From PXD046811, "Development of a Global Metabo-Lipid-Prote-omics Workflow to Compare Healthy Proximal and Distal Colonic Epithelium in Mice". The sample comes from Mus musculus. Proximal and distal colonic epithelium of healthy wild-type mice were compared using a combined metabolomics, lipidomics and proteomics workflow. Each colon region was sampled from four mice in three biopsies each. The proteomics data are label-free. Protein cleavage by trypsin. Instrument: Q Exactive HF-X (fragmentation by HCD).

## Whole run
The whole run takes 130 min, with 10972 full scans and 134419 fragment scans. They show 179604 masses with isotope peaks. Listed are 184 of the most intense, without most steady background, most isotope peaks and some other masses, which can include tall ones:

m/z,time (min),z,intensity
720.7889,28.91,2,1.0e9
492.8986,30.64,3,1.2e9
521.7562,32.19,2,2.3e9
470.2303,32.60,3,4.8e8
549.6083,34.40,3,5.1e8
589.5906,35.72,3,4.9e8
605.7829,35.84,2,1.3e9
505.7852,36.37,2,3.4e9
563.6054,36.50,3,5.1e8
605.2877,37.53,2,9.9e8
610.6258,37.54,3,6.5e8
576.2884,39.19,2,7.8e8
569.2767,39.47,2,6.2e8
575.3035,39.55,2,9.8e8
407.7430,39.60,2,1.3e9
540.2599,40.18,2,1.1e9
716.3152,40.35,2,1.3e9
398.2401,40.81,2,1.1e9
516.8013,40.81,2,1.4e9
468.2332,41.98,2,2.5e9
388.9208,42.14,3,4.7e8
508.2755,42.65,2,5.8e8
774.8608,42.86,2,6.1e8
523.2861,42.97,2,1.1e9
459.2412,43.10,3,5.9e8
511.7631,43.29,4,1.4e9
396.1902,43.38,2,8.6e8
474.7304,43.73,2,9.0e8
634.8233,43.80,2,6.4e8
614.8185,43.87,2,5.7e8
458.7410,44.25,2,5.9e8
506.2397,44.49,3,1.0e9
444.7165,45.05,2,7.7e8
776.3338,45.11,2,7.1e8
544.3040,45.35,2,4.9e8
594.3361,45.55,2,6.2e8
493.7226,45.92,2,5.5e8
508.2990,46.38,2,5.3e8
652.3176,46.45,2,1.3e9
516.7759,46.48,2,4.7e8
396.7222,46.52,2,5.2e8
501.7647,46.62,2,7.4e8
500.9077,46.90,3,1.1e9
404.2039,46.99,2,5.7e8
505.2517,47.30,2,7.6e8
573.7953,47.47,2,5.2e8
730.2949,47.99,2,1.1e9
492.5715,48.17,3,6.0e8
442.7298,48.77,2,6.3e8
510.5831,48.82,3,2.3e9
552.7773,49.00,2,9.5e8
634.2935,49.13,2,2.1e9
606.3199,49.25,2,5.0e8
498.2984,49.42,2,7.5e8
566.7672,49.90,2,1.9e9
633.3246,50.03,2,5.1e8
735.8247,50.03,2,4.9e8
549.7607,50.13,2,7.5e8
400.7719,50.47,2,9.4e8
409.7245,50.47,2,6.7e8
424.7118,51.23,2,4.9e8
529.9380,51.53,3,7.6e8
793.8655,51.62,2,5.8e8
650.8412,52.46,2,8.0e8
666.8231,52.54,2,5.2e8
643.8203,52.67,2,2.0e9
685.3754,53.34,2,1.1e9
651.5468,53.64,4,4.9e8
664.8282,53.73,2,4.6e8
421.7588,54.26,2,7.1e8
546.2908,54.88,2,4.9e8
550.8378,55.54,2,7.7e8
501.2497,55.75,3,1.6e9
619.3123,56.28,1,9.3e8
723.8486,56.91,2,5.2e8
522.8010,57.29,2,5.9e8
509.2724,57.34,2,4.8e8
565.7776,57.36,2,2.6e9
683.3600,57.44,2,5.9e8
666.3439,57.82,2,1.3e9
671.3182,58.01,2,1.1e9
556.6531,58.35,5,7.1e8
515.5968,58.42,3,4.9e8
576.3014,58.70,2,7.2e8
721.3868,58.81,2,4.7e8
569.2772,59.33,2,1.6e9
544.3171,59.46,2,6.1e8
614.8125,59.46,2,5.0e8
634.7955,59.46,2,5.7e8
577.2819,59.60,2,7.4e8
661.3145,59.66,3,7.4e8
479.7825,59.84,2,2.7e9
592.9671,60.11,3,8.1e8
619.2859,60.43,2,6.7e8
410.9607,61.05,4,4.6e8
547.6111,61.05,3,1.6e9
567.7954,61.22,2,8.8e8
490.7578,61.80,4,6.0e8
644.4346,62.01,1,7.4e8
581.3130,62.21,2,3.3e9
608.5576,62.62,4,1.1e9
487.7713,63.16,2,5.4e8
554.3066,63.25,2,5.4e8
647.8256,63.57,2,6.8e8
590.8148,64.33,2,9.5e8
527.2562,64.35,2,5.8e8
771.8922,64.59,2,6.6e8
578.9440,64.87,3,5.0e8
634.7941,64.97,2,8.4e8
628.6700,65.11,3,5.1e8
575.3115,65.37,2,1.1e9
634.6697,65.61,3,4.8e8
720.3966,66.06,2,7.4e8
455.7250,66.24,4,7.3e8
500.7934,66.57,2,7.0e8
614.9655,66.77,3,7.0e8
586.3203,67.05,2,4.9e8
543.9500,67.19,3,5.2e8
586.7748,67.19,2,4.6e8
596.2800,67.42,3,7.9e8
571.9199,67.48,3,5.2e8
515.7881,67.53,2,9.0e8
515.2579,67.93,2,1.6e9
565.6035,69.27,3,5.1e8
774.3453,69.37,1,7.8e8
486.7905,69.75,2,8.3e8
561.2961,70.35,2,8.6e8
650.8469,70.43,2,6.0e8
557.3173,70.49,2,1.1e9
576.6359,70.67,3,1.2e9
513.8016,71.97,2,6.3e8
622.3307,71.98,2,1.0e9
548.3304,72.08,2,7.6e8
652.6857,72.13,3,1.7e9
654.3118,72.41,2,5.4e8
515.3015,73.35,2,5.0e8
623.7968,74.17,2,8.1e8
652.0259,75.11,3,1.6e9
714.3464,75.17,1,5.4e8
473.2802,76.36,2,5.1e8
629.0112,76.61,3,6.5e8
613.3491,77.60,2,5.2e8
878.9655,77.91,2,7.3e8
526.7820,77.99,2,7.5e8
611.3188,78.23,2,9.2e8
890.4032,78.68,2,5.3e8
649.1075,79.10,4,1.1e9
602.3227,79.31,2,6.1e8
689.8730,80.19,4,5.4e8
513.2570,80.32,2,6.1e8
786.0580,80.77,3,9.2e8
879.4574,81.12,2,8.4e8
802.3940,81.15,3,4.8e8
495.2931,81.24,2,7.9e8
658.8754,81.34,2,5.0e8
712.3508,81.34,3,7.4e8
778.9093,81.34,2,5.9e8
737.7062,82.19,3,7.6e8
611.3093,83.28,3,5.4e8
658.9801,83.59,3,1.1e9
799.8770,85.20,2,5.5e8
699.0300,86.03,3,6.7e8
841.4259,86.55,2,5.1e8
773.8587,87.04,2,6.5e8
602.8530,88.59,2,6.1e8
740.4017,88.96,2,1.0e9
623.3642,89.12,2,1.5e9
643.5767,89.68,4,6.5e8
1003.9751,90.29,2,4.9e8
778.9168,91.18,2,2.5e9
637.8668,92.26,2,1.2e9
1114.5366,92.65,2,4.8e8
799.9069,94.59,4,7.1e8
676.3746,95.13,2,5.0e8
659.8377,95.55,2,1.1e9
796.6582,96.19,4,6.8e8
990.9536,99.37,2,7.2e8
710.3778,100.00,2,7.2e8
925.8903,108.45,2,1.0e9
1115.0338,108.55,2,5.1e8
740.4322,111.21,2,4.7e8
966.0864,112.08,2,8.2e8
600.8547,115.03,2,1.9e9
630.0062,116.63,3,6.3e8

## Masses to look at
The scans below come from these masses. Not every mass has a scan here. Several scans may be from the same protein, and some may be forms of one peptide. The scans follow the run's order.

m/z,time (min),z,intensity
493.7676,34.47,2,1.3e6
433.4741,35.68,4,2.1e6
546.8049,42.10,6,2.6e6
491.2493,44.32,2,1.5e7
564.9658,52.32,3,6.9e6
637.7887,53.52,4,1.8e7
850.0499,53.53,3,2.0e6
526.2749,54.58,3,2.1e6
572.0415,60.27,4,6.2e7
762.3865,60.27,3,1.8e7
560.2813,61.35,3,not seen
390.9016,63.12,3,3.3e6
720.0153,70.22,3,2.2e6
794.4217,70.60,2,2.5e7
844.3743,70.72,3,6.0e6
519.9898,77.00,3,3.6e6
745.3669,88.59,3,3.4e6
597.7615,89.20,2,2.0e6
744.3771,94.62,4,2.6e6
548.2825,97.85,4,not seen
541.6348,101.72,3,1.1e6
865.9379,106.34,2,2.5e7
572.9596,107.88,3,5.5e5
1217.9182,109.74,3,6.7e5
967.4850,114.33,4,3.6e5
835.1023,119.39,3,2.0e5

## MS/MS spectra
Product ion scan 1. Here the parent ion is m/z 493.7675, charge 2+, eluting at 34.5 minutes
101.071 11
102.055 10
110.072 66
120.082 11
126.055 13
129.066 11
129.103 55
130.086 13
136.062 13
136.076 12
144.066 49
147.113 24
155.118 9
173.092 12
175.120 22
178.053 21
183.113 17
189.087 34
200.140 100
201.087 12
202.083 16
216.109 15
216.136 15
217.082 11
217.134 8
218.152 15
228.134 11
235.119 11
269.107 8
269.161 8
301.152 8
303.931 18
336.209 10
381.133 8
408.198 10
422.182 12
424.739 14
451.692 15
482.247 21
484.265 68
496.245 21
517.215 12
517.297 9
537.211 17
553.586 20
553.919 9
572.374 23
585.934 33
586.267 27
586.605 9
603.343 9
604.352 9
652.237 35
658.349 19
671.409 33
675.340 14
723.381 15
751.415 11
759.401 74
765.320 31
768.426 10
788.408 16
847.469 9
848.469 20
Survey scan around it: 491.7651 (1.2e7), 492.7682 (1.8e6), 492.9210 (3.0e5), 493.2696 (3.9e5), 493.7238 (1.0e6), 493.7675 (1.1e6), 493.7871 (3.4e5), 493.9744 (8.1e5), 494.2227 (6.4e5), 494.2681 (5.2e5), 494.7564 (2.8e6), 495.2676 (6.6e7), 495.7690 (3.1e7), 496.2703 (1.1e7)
First choice: unknown

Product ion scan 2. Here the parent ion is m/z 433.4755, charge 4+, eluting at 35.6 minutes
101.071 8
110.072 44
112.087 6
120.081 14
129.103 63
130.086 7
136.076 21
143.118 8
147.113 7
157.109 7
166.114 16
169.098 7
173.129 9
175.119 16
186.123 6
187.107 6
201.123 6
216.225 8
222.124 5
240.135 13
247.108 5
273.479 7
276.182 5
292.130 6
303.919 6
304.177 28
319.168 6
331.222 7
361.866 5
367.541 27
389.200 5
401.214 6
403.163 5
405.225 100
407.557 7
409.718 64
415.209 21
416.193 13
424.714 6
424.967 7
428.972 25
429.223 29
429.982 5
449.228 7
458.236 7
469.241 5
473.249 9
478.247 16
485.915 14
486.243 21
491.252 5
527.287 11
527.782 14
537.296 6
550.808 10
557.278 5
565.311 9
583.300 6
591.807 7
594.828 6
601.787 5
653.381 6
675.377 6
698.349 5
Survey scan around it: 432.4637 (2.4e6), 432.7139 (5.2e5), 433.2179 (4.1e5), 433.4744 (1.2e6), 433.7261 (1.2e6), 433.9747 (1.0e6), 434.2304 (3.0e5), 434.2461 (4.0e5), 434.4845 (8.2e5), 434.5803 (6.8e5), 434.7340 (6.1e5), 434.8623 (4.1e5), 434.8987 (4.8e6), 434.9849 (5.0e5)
First choice: EKQYQVHPAFGDRR
Estimated probability: 99%
Labelled peaks:
ion	m/z
Imm-Q	101.071
Imm-H	110.072
Imm-R-NH3	112.087
Imm-F	120.081
Imm-Y	136.076
y1-H2O	157.109
y2^2	166.114
y1	175.119
b2-H2O	240.135
y7^3	273.479
y8^3	319.168
y2	331.222
y13^4	401.214
int VHPA	405.225
y7^2	409.718
prec-H2O^4	428.972
prec-H2O^4 isotope	429.223
y11^3	449.228
y8-H2O^2	469.241
y8^2	478.247
y4-NH3	486.243
y9^2	527.782
y10-NH3^2	583.300
y10^2	591.807

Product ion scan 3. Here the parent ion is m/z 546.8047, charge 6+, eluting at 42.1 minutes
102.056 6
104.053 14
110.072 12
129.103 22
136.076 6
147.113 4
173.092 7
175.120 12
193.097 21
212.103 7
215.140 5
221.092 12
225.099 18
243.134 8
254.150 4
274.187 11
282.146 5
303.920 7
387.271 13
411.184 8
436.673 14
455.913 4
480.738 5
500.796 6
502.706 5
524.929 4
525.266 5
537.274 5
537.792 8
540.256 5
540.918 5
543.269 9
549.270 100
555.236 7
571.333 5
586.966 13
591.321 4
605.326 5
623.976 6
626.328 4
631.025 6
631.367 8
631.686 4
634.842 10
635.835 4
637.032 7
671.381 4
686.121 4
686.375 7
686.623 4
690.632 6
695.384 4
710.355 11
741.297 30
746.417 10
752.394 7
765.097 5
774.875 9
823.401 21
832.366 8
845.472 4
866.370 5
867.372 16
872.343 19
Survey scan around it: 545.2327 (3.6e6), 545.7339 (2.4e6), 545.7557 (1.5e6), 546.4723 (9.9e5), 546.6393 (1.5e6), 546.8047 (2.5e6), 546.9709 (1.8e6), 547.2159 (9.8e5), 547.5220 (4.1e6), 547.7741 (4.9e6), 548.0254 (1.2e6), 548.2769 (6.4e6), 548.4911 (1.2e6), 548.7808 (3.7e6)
First choice: ERKPVRPHIVEKPTPSGPSGAAHVSGSQIVR selected as M+2
Estimated probability: 90%
Labelled peaks:
ion	m/z
a1	102.056
Imm-H	110.072
y1	175.120
y2	274.187
y3	387.271
y14^3	455.913
b8^2	500.796
y12^2	591.321
y13-NH3^2	626.328
y13^2	634.842
b17^3	637.032
b11^2	671.381
y7	746.417
y8	845.472

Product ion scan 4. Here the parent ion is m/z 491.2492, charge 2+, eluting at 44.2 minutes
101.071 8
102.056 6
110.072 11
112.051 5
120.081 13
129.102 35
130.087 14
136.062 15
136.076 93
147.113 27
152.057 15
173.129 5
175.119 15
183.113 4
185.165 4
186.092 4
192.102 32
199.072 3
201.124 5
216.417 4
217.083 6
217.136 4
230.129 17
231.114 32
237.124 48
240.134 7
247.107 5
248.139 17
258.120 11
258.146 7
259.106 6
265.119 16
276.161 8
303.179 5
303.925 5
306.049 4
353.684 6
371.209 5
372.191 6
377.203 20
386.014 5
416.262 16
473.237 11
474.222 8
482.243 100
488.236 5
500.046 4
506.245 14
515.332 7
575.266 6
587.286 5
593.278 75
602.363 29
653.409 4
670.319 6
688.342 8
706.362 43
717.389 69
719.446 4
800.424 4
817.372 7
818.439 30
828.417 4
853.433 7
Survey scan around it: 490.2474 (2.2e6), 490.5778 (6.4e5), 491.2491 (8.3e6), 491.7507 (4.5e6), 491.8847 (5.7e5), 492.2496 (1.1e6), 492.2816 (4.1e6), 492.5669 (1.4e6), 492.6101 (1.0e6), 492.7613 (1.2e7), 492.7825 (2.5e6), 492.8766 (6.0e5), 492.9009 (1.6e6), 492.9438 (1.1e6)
First choice: QFLSETEK
Estimated probability: 99%
Labelled peaks:
ion	m/z
a1	101.071
Imm-E	102.056
Imm-F	120.081
y1-H2O	129.102
y1-NH3	130.087
y1	147.113
int LS-CO	173.129
int LS-H2O	183.113
int SE-H2O	199.072
int LS	201.124
int SE	217.083
a2	248.139
y2-H2O	258.146
b2-NH3	259.106
y6^2	353.684
b3-H2O	371.209
b3-NH3	372.191
y3	377.203
prec-H2O^2	482.243
y4-H2O	488.236
y4	506.245
y5-H2O	575.266
b5-H2O	587.286
y5	593.278
y6	706.362
b7-H2O	817.372
y7	853.433

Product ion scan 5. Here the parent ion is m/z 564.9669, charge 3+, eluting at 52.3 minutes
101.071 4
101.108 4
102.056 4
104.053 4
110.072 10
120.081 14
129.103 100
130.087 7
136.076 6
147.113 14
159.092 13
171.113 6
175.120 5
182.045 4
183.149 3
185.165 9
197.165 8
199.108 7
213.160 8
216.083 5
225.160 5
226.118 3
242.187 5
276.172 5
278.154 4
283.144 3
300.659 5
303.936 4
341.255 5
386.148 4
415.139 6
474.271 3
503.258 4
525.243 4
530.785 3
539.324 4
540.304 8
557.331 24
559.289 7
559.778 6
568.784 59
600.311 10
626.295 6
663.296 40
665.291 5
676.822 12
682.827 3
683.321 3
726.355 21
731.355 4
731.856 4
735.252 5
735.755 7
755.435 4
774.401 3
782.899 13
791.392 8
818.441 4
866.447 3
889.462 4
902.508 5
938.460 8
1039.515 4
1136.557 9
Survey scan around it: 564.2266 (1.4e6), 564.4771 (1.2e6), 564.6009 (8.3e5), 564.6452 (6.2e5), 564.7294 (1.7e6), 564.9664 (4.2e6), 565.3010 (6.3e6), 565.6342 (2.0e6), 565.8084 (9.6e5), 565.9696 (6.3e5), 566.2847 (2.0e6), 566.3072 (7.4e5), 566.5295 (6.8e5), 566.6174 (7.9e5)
First choice: KLVTDPTFKPC(cam)QMK
Estimated probability: 99%
Labelled peaks:
ion	m/z
Imm-Q	101.071
a1	101.108
Imm-M	104.053
Imm-F	120.081
y1-H2O	129.103
y1-NH3	130.087
y1	147.113
int PT-CO	171.113
int LV-CO	185.165
int PT	199.108
int LV	213.160
b2-NH3	225.160
b2	242.187
int FK	276.172
y2	278.154
b3	341.255
int PC(cam)Q	386.148
int PTFK	474.271
b5-H2O	539.324
b5-NH3	540.304
b5	557.331
prec-NH3^3	559.289
y9-H2O^2	559.778
y9^2	568.784
y10^2	626.295
y5	663.296
y11^2	676.822
y12^2	726.355
int PTFKPC(cam)	731.355
b7	755.435
y13^2	782.899
y6	791.392
b8	902.508
y7	938.460
y8	1039.515
y9	1136.557

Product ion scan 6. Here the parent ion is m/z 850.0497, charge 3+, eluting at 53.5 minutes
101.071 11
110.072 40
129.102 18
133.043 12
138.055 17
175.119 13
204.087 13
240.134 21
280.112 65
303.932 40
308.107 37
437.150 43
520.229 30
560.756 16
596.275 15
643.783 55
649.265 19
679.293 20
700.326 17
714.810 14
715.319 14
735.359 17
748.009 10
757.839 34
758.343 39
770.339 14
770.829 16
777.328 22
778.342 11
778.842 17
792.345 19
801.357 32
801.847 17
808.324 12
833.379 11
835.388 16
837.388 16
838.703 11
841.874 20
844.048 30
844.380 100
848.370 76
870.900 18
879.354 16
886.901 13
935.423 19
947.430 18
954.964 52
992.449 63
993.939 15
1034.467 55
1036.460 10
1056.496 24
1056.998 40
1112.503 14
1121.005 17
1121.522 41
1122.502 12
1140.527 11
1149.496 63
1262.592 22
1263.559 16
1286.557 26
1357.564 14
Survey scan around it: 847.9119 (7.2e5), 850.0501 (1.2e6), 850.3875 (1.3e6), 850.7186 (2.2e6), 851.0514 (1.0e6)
First choice: C(cam)FEKNEAIQAAHDSVAQEGQC(cam)R
Estimated probability: 99%
Labelled peaks:
ion	m/z
Imm-Q	101.071
Imm-H	110.072
a1	133.043
y1	175.119
a2	280.112
b2	308.107
b3	437.150
y4	520.229
b9^2	560.756
b10^2	596.275
y11^2	643.783
y5	649.265
b5	679.293
b12^2	700.326
y13^2	714.810
b13^2	757.839
b13^2 isotope	758.343
y14-NH3^2	770.339
y6	777.328
y14^2	778.842
b14-H2O^2	792.345
b14^2	801.357
b6	808.324
y15^2	835.388
b15-H2O^2	841.874
prec-H2O^3	844.048
prec-NH3^3	844.380
y7	848.370
y16^2	870.900
b7	879.354
y17^2	935.423
y8	947.430
b8	992.449
y9	1034.467
y19^2	1056.496
y19^2 isotope	1056.998
y20-NH3^2	1112.503
y20^2	1121.005
y10	1149.496
b11	1262.592
y11	1286.557

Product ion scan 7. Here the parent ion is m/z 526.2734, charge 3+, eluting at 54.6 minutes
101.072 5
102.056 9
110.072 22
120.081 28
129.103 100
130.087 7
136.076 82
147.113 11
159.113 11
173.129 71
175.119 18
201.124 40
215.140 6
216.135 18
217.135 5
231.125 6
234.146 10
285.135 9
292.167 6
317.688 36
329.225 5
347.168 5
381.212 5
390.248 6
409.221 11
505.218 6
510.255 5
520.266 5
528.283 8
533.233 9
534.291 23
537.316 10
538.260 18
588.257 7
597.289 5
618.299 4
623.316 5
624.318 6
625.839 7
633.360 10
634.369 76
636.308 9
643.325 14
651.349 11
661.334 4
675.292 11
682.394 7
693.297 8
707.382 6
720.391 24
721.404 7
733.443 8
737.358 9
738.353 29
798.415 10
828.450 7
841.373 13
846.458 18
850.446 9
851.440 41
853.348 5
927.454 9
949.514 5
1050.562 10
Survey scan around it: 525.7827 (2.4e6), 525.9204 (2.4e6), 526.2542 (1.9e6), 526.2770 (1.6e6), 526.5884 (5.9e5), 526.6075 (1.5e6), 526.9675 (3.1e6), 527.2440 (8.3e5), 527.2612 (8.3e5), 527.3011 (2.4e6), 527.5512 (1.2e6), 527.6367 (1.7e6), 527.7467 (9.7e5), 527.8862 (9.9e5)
First choice: YKTEKEFLEYAR
Estimated probability: 99%
Labelled peaks:
ion	m/z
Imm-E	102.056
Imm-F	120.081
Imm-Y	136.076
y1	175.119
b2	292.167
y3	409.221
prec-H2O^3	520.266
y8^2	528.283
y4	538.260
y10^2	643.325
y5	651.349
y11^2	707.382
y6	798.415
y7	927.454
Likely co-fragmented peptide: SKITVTSEVPFSKR/3 at m/z 526.97, with b2 216.135, y3 390.248, y4 537.316, y5 634.369, y6 733.443, b8 846.458, y8 949.514, y9 1050.562

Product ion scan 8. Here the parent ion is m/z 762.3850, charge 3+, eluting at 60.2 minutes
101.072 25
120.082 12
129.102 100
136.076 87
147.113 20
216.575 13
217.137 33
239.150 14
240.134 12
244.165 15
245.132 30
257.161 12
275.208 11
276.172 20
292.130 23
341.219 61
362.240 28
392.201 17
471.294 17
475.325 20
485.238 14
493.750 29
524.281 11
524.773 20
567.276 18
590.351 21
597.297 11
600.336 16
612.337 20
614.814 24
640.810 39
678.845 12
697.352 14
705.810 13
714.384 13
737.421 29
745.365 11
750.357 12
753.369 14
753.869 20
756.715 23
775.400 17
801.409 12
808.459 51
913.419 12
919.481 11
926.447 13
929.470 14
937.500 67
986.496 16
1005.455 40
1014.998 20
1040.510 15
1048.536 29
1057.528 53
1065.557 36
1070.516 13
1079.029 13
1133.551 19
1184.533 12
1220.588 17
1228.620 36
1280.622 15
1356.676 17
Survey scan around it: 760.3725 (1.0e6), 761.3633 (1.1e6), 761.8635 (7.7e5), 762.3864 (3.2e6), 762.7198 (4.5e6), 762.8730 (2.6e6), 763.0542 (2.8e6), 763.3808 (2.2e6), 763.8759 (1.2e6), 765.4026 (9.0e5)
First choice: KQTIENSQGAYQEAFDISKK
Estimated probability: 99%
Labelled peaks:
ion	m/z
Imm-Q	101.072
Imm-F	120.082
y1-H2O	129.102
Imm-Y	136.076
y1	147.113
b2-H2O	239.150
b2-NH3	240.134
b2	257.161
y2	275.208
int YQ	292.130
y3	362.240
b7-H2O^2	392.201
b4	471.294
y4	475.325
b9-NH3^2	485.238
b9^2	493.750
y9-H2O^2	524.281
y9-NH3^2	524.773
y5	590.351
b5	600.336
y10^2	614.814
y12^2	678.845
b6-NH3	697.352
b6	714.384
y6	737.421
prec-NH3^3	756.715
b7	801.409
y7	808.459
y8-H2O	919.481
b8	929.470
y8	937.500
b9	986.496
y18^2	1014.998
b10-NH3	1040.510
y9-NH3	1048.536
b10	1057.528
y9	1065.557
y19-NH3^2	1070.516
y19^2	1079.029
b11	1220.588
y10	1228.620
y12	1356.676
Likely co-fragmented peptide: MLFKDDYPSSPPK/2 at m/z 762.87, with y2 244.165, b2 245.132, y3 341.219, y6 612.337, y7 775.400, b7 913.419, y9 1005.455, y10 1133.551, b10 1184.533, y11 1280.622

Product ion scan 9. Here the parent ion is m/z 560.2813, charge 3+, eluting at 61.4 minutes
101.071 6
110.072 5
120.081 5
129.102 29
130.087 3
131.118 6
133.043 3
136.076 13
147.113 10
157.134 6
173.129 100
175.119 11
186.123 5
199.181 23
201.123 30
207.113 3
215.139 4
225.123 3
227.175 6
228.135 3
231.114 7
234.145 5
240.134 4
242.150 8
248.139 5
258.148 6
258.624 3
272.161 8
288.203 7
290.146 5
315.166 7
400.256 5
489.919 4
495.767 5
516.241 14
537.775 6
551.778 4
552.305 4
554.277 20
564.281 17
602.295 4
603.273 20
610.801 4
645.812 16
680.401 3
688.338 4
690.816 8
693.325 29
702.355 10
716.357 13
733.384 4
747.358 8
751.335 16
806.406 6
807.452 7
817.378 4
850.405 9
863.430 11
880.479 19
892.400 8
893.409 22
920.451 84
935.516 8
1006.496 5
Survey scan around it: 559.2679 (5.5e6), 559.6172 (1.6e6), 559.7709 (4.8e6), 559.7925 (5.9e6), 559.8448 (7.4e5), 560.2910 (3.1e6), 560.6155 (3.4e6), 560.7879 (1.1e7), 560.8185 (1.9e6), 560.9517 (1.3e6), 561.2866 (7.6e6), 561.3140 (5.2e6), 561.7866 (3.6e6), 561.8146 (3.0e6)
First choice: QFLSETEKLSPEDR
Estimated probability: 99%
Labelled peaks:
ion	m/z
a1	101.071
Imm-F	120.081
y1	175.119
a2	248.139
y4^2	258.624
y2	290.146
y4	516.241
y9^2	537.775
prec-H2O^3	554.277
y10^2	602.295
y5	603.273
y11^2	645.812
y12^2	702.355
y6	716.357
b7-H2O	817.378

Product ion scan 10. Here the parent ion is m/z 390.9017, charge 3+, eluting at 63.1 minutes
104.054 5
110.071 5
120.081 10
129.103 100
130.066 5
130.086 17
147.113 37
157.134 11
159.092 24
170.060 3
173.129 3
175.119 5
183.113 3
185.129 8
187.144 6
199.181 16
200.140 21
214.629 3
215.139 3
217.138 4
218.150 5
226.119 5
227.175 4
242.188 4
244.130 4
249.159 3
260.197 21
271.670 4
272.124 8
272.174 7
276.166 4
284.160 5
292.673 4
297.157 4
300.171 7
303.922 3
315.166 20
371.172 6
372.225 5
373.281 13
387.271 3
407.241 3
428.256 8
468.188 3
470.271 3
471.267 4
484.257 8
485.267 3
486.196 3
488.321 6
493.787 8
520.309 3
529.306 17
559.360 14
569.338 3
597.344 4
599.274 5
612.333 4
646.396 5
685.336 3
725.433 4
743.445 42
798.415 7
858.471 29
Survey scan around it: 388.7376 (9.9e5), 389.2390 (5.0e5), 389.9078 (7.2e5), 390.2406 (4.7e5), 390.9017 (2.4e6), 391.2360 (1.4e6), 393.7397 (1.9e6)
First choice: IAKDPSWIIK
Estimated probability: 99%
Labelled peaks:
ion	m/z
y1-H2O	129.103
y1-NH3	130.086
y1	147.113
a2	157.134
Imm-W	159.092
b2	185.129
y3^2	187.144
int II-CO	199.181
int AK	200.140
b4^2	214.629
int II	227.175
y2-H2O	242.188
int KD	244.130
y2	260.197
y4-NH3^2	271.670
int WI-CO	272.174
int WI	300.171
int AKD	315.166
int PSW	371.172
y6^2	372.225
y3	373.281
int PSWI	484.257
int DPSW	486.196
y8^2	493.787
y9^2	529.306
y4	559.360
int PSWII	597.344
b6	612.333
y5	646.396
y6-H2O	725.433
y6	743.445
b7	798.415
y7	858.471

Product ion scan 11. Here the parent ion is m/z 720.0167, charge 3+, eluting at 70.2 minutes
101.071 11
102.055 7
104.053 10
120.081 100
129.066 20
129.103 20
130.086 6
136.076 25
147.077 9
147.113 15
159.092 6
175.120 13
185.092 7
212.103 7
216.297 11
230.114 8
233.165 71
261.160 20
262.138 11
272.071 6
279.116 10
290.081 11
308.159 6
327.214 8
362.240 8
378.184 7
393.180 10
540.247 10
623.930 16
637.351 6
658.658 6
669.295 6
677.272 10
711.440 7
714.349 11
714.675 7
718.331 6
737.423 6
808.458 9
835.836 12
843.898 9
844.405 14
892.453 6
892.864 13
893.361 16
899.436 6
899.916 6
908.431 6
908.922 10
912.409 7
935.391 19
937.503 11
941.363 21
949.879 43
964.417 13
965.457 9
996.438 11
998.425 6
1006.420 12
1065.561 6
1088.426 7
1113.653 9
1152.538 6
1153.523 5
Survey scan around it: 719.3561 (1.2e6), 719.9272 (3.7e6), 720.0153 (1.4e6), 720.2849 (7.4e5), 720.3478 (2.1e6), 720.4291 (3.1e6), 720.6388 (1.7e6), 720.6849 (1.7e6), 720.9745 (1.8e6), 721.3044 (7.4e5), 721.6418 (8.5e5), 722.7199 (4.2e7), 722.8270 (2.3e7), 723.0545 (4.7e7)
Compared with scan 8, this peptide measures about 127.10 Da lighter. The peaks in common include scan 8's y1, y3, y6, y7, y8 and y9.
First choice: QTIEN(deam)SQGAYQEAFDISKK
Estimated probability: 85%
Could also be: QTIENSQ(deam)GAYQEAFDISKK, 10%
Positional isomers that this scan does not fully resolve.
Labelled peaks (best match):
ion	m/z
a1	101.071
Imm-E	102.055
Imm-F	120.081
y1-H2O	129.103
y1-NH3	130.086
Imm-Y	136.076
y1	147.113
b2-H2O	212.103
b2	230.114
y3	362.240
prec-NH3^3	714.349
y6	737.423
y7	808.458
y15^2	843.898
y15^2 isotope	844.405
y16-NH3^2	899.916
y16^2	908.431
b9-H2O	912.409
y8	937.503
y9	1065.561

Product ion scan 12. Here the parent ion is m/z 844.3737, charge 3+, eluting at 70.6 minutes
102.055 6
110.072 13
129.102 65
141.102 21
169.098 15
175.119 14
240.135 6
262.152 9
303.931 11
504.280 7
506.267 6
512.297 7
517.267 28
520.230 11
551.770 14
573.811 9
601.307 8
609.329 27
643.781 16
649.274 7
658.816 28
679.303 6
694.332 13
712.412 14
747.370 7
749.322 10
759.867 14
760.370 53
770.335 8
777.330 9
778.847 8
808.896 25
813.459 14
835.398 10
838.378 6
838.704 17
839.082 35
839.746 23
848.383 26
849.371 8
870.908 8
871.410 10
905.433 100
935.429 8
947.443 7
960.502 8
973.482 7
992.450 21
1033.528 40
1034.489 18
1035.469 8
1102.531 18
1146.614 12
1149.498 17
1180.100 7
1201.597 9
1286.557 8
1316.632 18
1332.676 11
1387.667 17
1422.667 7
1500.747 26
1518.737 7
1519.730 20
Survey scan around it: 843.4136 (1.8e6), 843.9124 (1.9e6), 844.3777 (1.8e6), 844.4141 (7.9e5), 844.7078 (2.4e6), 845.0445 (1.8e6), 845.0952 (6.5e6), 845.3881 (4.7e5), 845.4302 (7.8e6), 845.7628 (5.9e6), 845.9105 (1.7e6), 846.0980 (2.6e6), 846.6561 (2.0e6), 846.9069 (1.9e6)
First choice: not identified

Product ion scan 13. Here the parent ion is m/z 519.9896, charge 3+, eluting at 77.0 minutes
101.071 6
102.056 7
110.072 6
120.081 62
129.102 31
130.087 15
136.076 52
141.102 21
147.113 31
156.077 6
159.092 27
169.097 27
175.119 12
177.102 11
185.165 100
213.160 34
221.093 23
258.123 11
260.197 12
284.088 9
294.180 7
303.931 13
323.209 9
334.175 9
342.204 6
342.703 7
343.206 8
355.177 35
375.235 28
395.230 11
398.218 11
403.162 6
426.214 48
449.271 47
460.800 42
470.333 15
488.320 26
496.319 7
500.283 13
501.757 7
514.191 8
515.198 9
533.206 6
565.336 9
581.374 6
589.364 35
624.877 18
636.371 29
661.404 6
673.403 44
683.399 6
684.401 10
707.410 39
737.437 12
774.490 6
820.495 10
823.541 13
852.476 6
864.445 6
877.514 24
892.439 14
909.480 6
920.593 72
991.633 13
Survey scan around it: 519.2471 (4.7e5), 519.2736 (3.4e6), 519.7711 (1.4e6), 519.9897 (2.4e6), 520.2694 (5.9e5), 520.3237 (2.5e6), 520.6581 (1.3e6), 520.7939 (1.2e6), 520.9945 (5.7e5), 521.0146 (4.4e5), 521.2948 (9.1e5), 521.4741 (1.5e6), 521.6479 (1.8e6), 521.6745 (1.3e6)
First choice: IVPAWAPPKQPILK
Estimated probability: 99%
Labelled peaks:
ion	m/z
Imm-Q	101.071
y1-H2O	129.102
y1-NH3	130.087
y1	147.113
Imm-W	159.092
a2	185.165
b2	213.160
y2	260.197
int PPK	323.209
int PAW	355.177
int PAWA	426.214
y12^3	449.271
y8^2	460.800
y4	470.333
y9^2	496.319
y10^2	589.364
y11^2	624.877
int PPKQPI	661.404
y12^2	673.403
y7	823.541
y8	920.593
y9	991.633

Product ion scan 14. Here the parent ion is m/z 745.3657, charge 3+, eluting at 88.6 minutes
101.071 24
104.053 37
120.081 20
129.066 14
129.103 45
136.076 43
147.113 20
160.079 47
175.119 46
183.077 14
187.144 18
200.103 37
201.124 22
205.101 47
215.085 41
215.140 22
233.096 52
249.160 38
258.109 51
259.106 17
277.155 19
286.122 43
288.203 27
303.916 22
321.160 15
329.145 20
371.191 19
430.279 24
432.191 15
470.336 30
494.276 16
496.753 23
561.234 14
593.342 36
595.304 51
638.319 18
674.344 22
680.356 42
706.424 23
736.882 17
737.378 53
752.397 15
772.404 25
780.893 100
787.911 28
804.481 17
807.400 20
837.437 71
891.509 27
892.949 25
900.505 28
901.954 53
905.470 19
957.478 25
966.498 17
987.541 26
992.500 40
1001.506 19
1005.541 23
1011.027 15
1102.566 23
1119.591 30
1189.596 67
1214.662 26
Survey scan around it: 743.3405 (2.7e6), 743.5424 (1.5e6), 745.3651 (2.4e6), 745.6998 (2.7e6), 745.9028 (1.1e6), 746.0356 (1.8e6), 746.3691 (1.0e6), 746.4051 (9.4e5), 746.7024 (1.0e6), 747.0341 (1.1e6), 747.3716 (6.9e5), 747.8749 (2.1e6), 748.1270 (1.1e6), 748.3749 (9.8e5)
First choice: MTAQELSNGISDSGHLYAALR
Estimated probability: 99%
Labelled peaks:
ion	m/z
Imm-Q	101.071
Imm-M	104.053
Imm-Y	136.076
y1	175.119
int AQ	200.103
int LS	201.124
a2	205.101
b2-H2O	215.085
b2	233.096
int LY-CO	249.160
int QE	258.109
int SNG	259.106
int LY	277.155
b3-H2O	286.122
y2	288.203
int AQE	329.145
int QEL	371.191
y4	430.279
b4	432.191
y9^2	494.276
b5	561.234
y5	593.342
y11^2	595.304
y13^2	680.356
y6	706.424
y14^2	737.378
y15^2	780.893
y16^2	837.437
y17-H2O^2	892.949
y8	900.505
y17^2	901.954
y18-NH3^2	957.478
y9	987.541
y19-H2O^2	992.500
y19^2	1001.506
y10	1102.566
y11	1189.596

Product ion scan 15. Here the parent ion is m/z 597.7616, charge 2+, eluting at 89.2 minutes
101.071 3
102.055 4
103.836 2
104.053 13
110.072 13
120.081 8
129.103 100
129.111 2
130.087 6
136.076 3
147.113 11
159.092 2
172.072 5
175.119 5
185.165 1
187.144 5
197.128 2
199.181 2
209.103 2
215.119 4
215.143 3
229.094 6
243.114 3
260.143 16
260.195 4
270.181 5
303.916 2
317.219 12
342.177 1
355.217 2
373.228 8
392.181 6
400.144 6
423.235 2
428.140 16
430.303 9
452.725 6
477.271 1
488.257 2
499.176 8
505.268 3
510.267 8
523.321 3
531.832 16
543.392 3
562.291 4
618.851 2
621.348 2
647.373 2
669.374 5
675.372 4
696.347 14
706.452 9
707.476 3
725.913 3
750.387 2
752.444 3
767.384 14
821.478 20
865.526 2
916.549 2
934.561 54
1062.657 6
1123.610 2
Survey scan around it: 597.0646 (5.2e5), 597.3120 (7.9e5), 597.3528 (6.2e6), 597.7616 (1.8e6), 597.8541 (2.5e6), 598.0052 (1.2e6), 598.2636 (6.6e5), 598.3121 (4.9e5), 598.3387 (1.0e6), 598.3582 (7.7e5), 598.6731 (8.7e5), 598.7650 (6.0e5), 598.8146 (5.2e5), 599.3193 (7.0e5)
First choice: C(pyrocam)FHAWSTFR
Estimated probability: 75%
Could also be: other, 25%
Labelled peaks:
ion	m/z
Imm-H	110.072
Imm-F	120.081
Imm-W	159.092
y1	175.119
a3	400.144
y3	423.235
b3	428.140
y7^2	452.725
b4	499.176
y4	510.267
y5	696.347
y6	767.384

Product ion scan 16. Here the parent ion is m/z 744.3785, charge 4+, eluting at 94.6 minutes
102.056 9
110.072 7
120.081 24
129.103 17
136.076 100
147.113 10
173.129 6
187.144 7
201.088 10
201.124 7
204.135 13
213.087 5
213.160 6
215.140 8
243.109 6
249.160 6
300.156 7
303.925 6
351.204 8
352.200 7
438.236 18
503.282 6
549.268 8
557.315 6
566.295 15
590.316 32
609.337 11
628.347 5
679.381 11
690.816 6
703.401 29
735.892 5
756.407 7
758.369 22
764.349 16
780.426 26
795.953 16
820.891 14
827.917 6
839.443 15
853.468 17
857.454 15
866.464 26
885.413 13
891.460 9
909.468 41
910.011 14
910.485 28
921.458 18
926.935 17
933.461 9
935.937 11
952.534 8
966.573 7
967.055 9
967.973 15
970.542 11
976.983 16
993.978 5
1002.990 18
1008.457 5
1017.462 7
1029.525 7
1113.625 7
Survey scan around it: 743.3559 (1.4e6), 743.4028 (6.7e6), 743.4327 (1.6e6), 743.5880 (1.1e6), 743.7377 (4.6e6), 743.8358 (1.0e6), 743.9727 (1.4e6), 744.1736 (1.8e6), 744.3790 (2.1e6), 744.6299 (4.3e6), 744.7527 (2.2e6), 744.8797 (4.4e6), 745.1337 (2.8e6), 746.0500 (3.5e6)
First choice: LTHSGIFTLYSYRDPNSIETLQSFGK
Estimated probability: 99%
Labelled peaks:
ion	m/z
Imm-E	102.056
Imm-H	110.072
Imm-F	120.081
y1-H2O	129.103
Imm-Y	136.076
y1	147.113
int SI-CO	173.129
a2	187.144
int SI	201.124
y2	204.135
int DP	213.087
b2	215.140
y3	351.204
b3	352.200
y4	438.236
y5-NH3	549.268
y5	566.295
b6	609.337
y6	679.381
b7	756.407
y7	780.426
b14^2	827.917
b8-H2O	839.443
b8	857.454
y8-H2O	891.460
y8	909.468
y16^2	921.458
b16^2	933.461
b9-H2O	952.534
b17-H2O^2	967.973
b9	970.542
b17^2	976.983
y17-H2O^2	993.978
y17^2	1002.990

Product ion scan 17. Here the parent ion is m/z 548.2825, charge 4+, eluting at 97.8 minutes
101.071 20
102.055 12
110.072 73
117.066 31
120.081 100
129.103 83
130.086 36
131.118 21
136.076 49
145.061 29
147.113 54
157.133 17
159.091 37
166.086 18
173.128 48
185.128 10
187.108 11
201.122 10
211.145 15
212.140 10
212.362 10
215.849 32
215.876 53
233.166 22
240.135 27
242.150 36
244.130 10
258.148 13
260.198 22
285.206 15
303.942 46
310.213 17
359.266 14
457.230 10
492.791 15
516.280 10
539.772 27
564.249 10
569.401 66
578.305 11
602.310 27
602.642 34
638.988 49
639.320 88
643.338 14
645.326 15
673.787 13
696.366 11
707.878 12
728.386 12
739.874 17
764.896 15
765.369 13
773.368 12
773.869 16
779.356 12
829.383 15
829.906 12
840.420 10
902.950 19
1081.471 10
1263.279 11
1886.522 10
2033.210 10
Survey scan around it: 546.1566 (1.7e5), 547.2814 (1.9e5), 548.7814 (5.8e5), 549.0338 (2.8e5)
First choice: GSLQFEDKWDFMHPIVLK
Estimated probability: 99%
Labelled peaks:
ion	m/z
Imm-Q	101.071
Imm-E	102.055
Imm-H	110.072
a2	117.066
Imm-F	120.081
y1-H2O	129.103
y1-NH3	130.086
b2	145.061
y1	147.113
Imm-W	159.091
b3-H2O	240.135
b3	258.148
y2	260.198
y5^2	285.206
int PIV	310.213
y3	359.266
y8^2	492.791
y5	569.401
y14^3	602.310
y14^3 isotope	602.642
y10^2	643.338
y12^2	764.896
y14^2	902.950

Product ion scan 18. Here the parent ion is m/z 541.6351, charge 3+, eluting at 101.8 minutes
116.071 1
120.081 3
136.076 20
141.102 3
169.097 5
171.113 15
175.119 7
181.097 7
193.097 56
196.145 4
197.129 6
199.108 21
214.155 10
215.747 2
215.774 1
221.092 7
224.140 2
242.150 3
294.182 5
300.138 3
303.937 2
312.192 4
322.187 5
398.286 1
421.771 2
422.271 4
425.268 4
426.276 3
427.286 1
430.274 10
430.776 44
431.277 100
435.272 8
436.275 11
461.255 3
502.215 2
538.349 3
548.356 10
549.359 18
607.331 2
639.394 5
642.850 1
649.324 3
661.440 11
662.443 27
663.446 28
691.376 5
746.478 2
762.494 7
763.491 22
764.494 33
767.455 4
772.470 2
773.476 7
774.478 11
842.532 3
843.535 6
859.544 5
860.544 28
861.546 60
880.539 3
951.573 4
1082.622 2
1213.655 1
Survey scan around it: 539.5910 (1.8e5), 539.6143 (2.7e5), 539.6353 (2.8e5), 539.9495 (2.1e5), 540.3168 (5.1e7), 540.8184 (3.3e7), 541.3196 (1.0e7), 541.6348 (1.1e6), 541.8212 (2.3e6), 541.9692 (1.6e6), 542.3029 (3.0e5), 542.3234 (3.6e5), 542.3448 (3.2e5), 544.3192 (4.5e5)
First choice: QLPAMMALQTLHLR
Estimated probability: 90%
Labelled peaks:
ion	m/z
y1	175.119
a2	214.155
b2-H2O	224.140
b2	242.150
y12^3	461.255
y4	538.349
y10^2	607.331
y5	639.394
y11^2	642.850
y12^2	691.376
y6	767.455
y7	880.539
y8	951.573
y9	1082.622
y10	1213.655
Likely co-fragmented peptide: GYPTLLLFR/2 at m/z 540.32, with b2 221.092, y2 322.187, y3 435.272, y4 548.356, y5 661.440, y6 762.494, y7 859.544

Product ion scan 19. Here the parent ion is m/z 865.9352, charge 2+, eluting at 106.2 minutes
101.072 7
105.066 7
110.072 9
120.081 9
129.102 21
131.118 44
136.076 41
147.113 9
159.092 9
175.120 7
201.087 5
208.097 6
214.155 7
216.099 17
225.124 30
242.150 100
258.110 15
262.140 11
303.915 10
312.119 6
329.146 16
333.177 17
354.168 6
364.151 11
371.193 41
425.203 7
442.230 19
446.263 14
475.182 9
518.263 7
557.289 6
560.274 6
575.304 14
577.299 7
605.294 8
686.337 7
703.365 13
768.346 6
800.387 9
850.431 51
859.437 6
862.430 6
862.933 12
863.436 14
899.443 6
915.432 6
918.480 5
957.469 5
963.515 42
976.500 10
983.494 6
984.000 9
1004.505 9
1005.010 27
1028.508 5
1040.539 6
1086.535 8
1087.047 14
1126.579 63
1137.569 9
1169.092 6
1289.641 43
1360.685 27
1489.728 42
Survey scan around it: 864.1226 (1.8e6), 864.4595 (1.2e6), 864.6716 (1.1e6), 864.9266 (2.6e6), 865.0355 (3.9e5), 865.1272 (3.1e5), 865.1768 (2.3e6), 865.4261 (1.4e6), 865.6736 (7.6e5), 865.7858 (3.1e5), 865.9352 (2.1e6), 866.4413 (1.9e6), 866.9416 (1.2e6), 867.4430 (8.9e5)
First choice: LQEAYYIFQELADK
Estimated probability: 99%
Labelled peaks:
ion	m/z
Imm-Q	101.072
Imm-F	120.081
y1-H2O	129.102
Imm-Y	136.076
y1	147.113
int EA	201.087
a2	214.155
b2-NH3	225.124
b2	242.150
int QE	258.110
y2	262.140
int QEA	329.146
y3	333.177
b3-NH3	354.168
int EAY	364.151
b3	371.193
b4-NH3	425.203
b4	442.230
y4	446.263
int IFQE	518.263
y5-H2O	557.289
y5	575.304
a5	577.299
b5	605.294
y6-NH3	686.337
y6	703.365
y13-H2O^2	800.387
y7	850.431
b7-H2O	863.436
y8	963.515
b8	1028.508
y9	1126.579
y10	1289.641
y11	1360.685
y12	1489.728

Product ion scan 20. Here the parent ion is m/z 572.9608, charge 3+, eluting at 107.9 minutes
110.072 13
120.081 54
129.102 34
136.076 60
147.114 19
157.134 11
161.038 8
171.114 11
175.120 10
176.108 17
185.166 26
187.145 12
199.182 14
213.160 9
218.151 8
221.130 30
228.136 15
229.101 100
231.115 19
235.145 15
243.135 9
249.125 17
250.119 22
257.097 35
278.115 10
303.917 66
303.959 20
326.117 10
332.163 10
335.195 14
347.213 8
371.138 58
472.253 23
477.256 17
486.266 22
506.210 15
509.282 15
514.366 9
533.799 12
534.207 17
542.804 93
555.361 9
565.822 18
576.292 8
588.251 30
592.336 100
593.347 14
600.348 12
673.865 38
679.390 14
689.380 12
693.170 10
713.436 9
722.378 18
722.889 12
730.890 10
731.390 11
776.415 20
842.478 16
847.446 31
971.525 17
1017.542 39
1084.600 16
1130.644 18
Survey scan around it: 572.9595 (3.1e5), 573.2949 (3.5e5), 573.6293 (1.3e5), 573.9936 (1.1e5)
First choice: C(pyrocam)LNYVLEELKHSTK
Estimated probability: 75%
Could also be: other, 25%
Labelled peaks:
ion	m/z
Imm-H	110.072
y1-H2O	129.102
Imm-Y	136.076
y1	147.114
int VL-CO	185.166
int VL	213.160
int LN	228.136
a2	229.101
int LE	243.135
int NY-CO	250.119
b2	257.097
int NY	278.115
y3	335.195
b3	371.138
y4	472.253
y8-H2O^2	477.256
y8^2	486.266
a4	506.210
y9-H2O^2	533.799
b4	534.207
y9^2	542.804
y10^2	592.336
y5	600.348
y11^2	673.865
y6	713.436
y12-NH3^2	722.378
y12^2	730.890
y12^2 isotope	731.390
y7	842.478
y8	971.525
y9	1084.600

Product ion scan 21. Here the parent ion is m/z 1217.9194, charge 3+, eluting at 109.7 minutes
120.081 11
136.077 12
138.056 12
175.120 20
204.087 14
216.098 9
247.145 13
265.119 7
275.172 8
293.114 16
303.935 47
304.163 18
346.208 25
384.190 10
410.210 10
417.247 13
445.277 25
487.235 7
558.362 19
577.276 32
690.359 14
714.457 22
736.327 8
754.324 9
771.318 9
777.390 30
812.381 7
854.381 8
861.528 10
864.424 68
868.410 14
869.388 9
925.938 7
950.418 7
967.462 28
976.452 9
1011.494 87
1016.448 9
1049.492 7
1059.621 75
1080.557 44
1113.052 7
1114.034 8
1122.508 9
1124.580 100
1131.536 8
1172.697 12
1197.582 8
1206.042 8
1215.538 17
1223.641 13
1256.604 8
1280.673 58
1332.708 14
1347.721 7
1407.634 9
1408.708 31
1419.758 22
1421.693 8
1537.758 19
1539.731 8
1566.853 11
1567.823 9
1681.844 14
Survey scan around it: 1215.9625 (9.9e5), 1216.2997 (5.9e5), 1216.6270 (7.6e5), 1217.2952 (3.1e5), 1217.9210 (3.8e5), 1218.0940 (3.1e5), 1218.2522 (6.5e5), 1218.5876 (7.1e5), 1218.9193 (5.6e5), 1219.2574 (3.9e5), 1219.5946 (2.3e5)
First choice: TGGMSVTPHVLPDDSQLDTYEQGVLFSSLC(cam)LER
Estimated probability: 99%
Labelled peaks:
ion	m/z
Imm-F	120.081
Imm-Y	136.077
y1	175.120
b3	216.098
int TY	265.119
int YE	293.114
y2	304.163
y3	417.247
y4	577.276
y5	690.359
y6	777.390
y7	864.424
b9	868.410
b18^2	925.938
b10	967.462
b19^2	976.452
y8	1011.494
b20-NH3^2	1049.492
b11	1080.557
y19-H2O^2	1114.034
b21^2	1122.508
y9	1124.580
b23-H2O^2	1206.042
y10	1223.641
y11	1280.673
b14	1407.634
y12	1408.708
y13	1537.758
Likely co-fragmented peptide: FVYEGSADFSC(cam)LPTFGVIVAQK/2 at m/z 1218.10, with b2 247.145, y2 275.172, y3 346.208, b3 410.210, y4 445.277, y5 558.362, y10 1059.621, y11 1172.697, y13 1419.758

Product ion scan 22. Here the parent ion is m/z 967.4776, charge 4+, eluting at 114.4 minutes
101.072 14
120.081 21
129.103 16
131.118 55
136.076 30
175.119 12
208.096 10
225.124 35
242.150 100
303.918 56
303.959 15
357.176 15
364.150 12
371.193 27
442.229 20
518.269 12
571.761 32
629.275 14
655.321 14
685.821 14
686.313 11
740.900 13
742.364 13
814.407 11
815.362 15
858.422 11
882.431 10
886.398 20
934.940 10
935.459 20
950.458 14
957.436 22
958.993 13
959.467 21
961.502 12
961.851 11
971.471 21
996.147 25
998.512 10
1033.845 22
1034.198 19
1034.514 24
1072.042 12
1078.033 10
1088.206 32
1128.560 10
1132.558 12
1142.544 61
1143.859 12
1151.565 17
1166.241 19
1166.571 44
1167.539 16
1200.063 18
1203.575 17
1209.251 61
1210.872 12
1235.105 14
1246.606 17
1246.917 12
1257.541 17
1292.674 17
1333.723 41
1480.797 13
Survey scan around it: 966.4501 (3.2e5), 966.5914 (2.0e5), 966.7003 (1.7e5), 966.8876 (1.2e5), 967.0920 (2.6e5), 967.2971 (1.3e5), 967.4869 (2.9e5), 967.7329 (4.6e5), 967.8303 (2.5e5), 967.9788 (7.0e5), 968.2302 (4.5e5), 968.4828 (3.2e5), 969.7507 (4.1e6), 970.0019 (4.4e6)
Relative to scan 19, the neutral mass is about 2136.03 Da heavier. Shared peaks include that scan's b2, b3 and b4.
First choice: LQEAYYIFQELADKC(cam)SPTLLLLN(deam)GQAAC(cam)HSAQGR
Estimated probability: 98%
Labelled peaks:
ion	m/z
Imm-Q	101.072
Imm-F	120.081
Imm-Y	136.076
y1	175.119
b2-NH3	225.124
b2	242.150
int EAY	364.150
b3	371.193
b4	442.229
y5	518.269
y11^2	571.761
y12^2	629.275
y6	655.321
y13^2	685.821
y14^2	742.364
y7	815.362
y8	886.398
y9	957.436
b16-H2O^2	971.471
y27^3	996.147
y28^3	1033.845
y20^2	1078.033
y29^3	1088.206
y30^3	1142.544
y31^3	1166.241
y31^3 isotope	1166.571
y32^3	1209.251
y23^2	1235.105
y12	1257.541

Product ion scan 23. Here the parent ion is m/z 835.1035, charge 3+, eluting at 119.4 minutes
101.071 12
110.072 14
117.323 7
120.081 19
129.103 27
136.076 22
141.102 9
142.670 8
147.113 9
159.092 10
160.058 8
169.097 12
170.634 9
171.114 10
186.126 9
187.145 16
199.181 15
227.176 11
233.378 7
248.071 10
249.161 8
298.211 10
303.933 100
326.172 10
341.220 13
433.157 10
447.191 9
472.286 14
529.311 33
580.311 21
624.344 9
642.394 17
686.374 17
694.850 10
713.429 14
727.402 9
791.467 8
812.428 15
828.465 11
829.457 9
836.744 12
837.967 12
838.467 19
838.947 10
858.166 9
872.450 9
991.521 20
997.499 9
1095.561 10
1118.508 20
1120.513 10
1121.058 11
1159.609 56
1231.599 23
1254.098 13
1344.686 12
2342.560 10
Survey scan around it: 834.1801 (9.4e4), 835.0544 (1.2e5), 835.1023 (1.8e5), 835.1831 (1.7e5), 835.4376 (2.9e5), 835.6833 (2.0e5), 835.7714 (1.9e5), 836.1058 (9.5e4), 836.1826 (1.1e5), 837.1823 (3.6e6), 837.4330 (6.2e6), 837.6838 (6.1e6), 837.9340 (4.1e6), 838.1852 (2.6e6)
First choice: KTDDIIWMDILPAYDALGPISR
Estimated probability: 99%
Labelled peaks:
ion	m/z
Imm-Y	136.076
Imm-W	159.092
int WMD	433.157
int PAYD	447.191
y4	472.286
y5	529.311
y11^2	580.311
y6	642.394
b6	686.374
y7	713.429
y8	828.465
b7	872.450
y9	991.521
b9	1118.508
y11	1159.609
b10	1231.599
b11	1344.686

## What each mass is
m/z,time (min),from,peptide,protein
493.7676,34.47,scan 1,unknown,-
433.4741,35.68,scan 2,EKQYQVHPAFGDRR,Prodh
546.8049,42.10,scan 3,ERKPVRPHIVEKPTPSGPSGAAHVSGSQIVR selected as M+2,Pitrm1
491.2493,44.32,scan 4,QFLSETEK,Uchl1
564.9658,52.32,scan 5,KLVTDPTFKPC(cam)QMK,Pitrm1
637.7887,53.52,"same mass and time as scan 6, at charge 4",C(cam)FEKNEAIQAAHDSVAQEGQC(cam)R,Uchl1
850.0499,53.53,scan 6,C(cam)FEKNEAIQAAHDSVAQEGQC(cam)R,Uchl1
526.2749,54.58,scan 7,YKTEKEFLEYAR,Mrpl45
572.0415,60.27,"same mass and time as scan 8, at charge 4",KQTIENSQGAYQEAFDISKK,Ywhaq
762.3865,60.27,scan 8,KQTIENSQGAYQEAFDISKK,Ywhaq
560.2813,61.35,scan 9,QFLSETEKLSPEDR,Uchl1
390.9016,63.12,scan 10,IAKDPSWIIK,Pitrm1
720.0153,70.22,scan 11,QTIEN(deam)SQGAYQEAFDISKK (site uncertain),Ywhaq
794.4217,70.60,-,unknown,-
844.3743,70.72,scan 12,unknown,-
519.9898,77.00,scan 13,IVPAWAPPKQPILK,Mrpl45
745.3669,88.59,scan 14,MTAQELSNGISDSGHLYAALR,Pitrm1
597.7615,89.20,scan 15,C(pyrocam)FHAWSTFR (uncertain),"Flii, if the peptide is right"
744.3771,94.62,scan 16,LTHSGIFTLYSYRDPNSIETLQSFGK,Pitrm1
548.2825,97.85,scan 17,GSLQFEDKWDFMHPIVLK,Cul5
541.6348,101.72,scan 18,QLPAMMALQTLHLR,Flii
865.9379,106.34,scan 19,LQEAYYIFQELADK,Cope
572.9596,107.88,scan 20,C(pyrocam)LNYVLEELKHSTK (uncertain),"Prodh, if the peptide is right"
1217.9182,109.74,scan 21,TGGMSVTPHVLPDDSQLDTYEQGVLFSSLC(cam)LER,Pitrm1
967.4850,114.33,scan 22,LQEAYYIFQELADKC(cam)SPTLLLLN(deam)GQAAC(cam)HSAQGR,Cope
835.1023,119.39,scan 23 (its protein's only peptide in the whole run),KTDDIIWMDILPAYDALGPISR,Oasl2 (rests on one peptide)

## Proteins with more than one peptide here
- Scans 3, 5, 10, 14, 16 and 21: 6 peptides of Presequence protease, mitochondrial (Pitrm1, Q8K411). These scans cover residues 643-675, 705-725, 809-853, 911-936 and 1027-1036 of its 1036 residues.
- Scans 4, 6 and 9: 3 peptides of Ubiquitin carboxyl-terminal hydrolase isozyme L1 (Uchl1, Q9R0P9). These scans cover residues 116-129 and 132-153 of its 223 residues.
- Scans 7 and 13: 2 peptides of Large ribosomal subunit protein mL45 (Mrpl45, Q9D0Q7). These scans cover residues 50-61 and 265-278 of its 306 residues.
- Scans 8 and 11: 2 peptides of 14-3-3 protein theta (Ywhaq, P68254). These scans cover residues 139-158 of its 245 residues.
- Scans 19 and 22: 2 peptides of Coatomer subunit epsilon (Cope, O89079). These scans cover residues 198-231 of its 308 residues.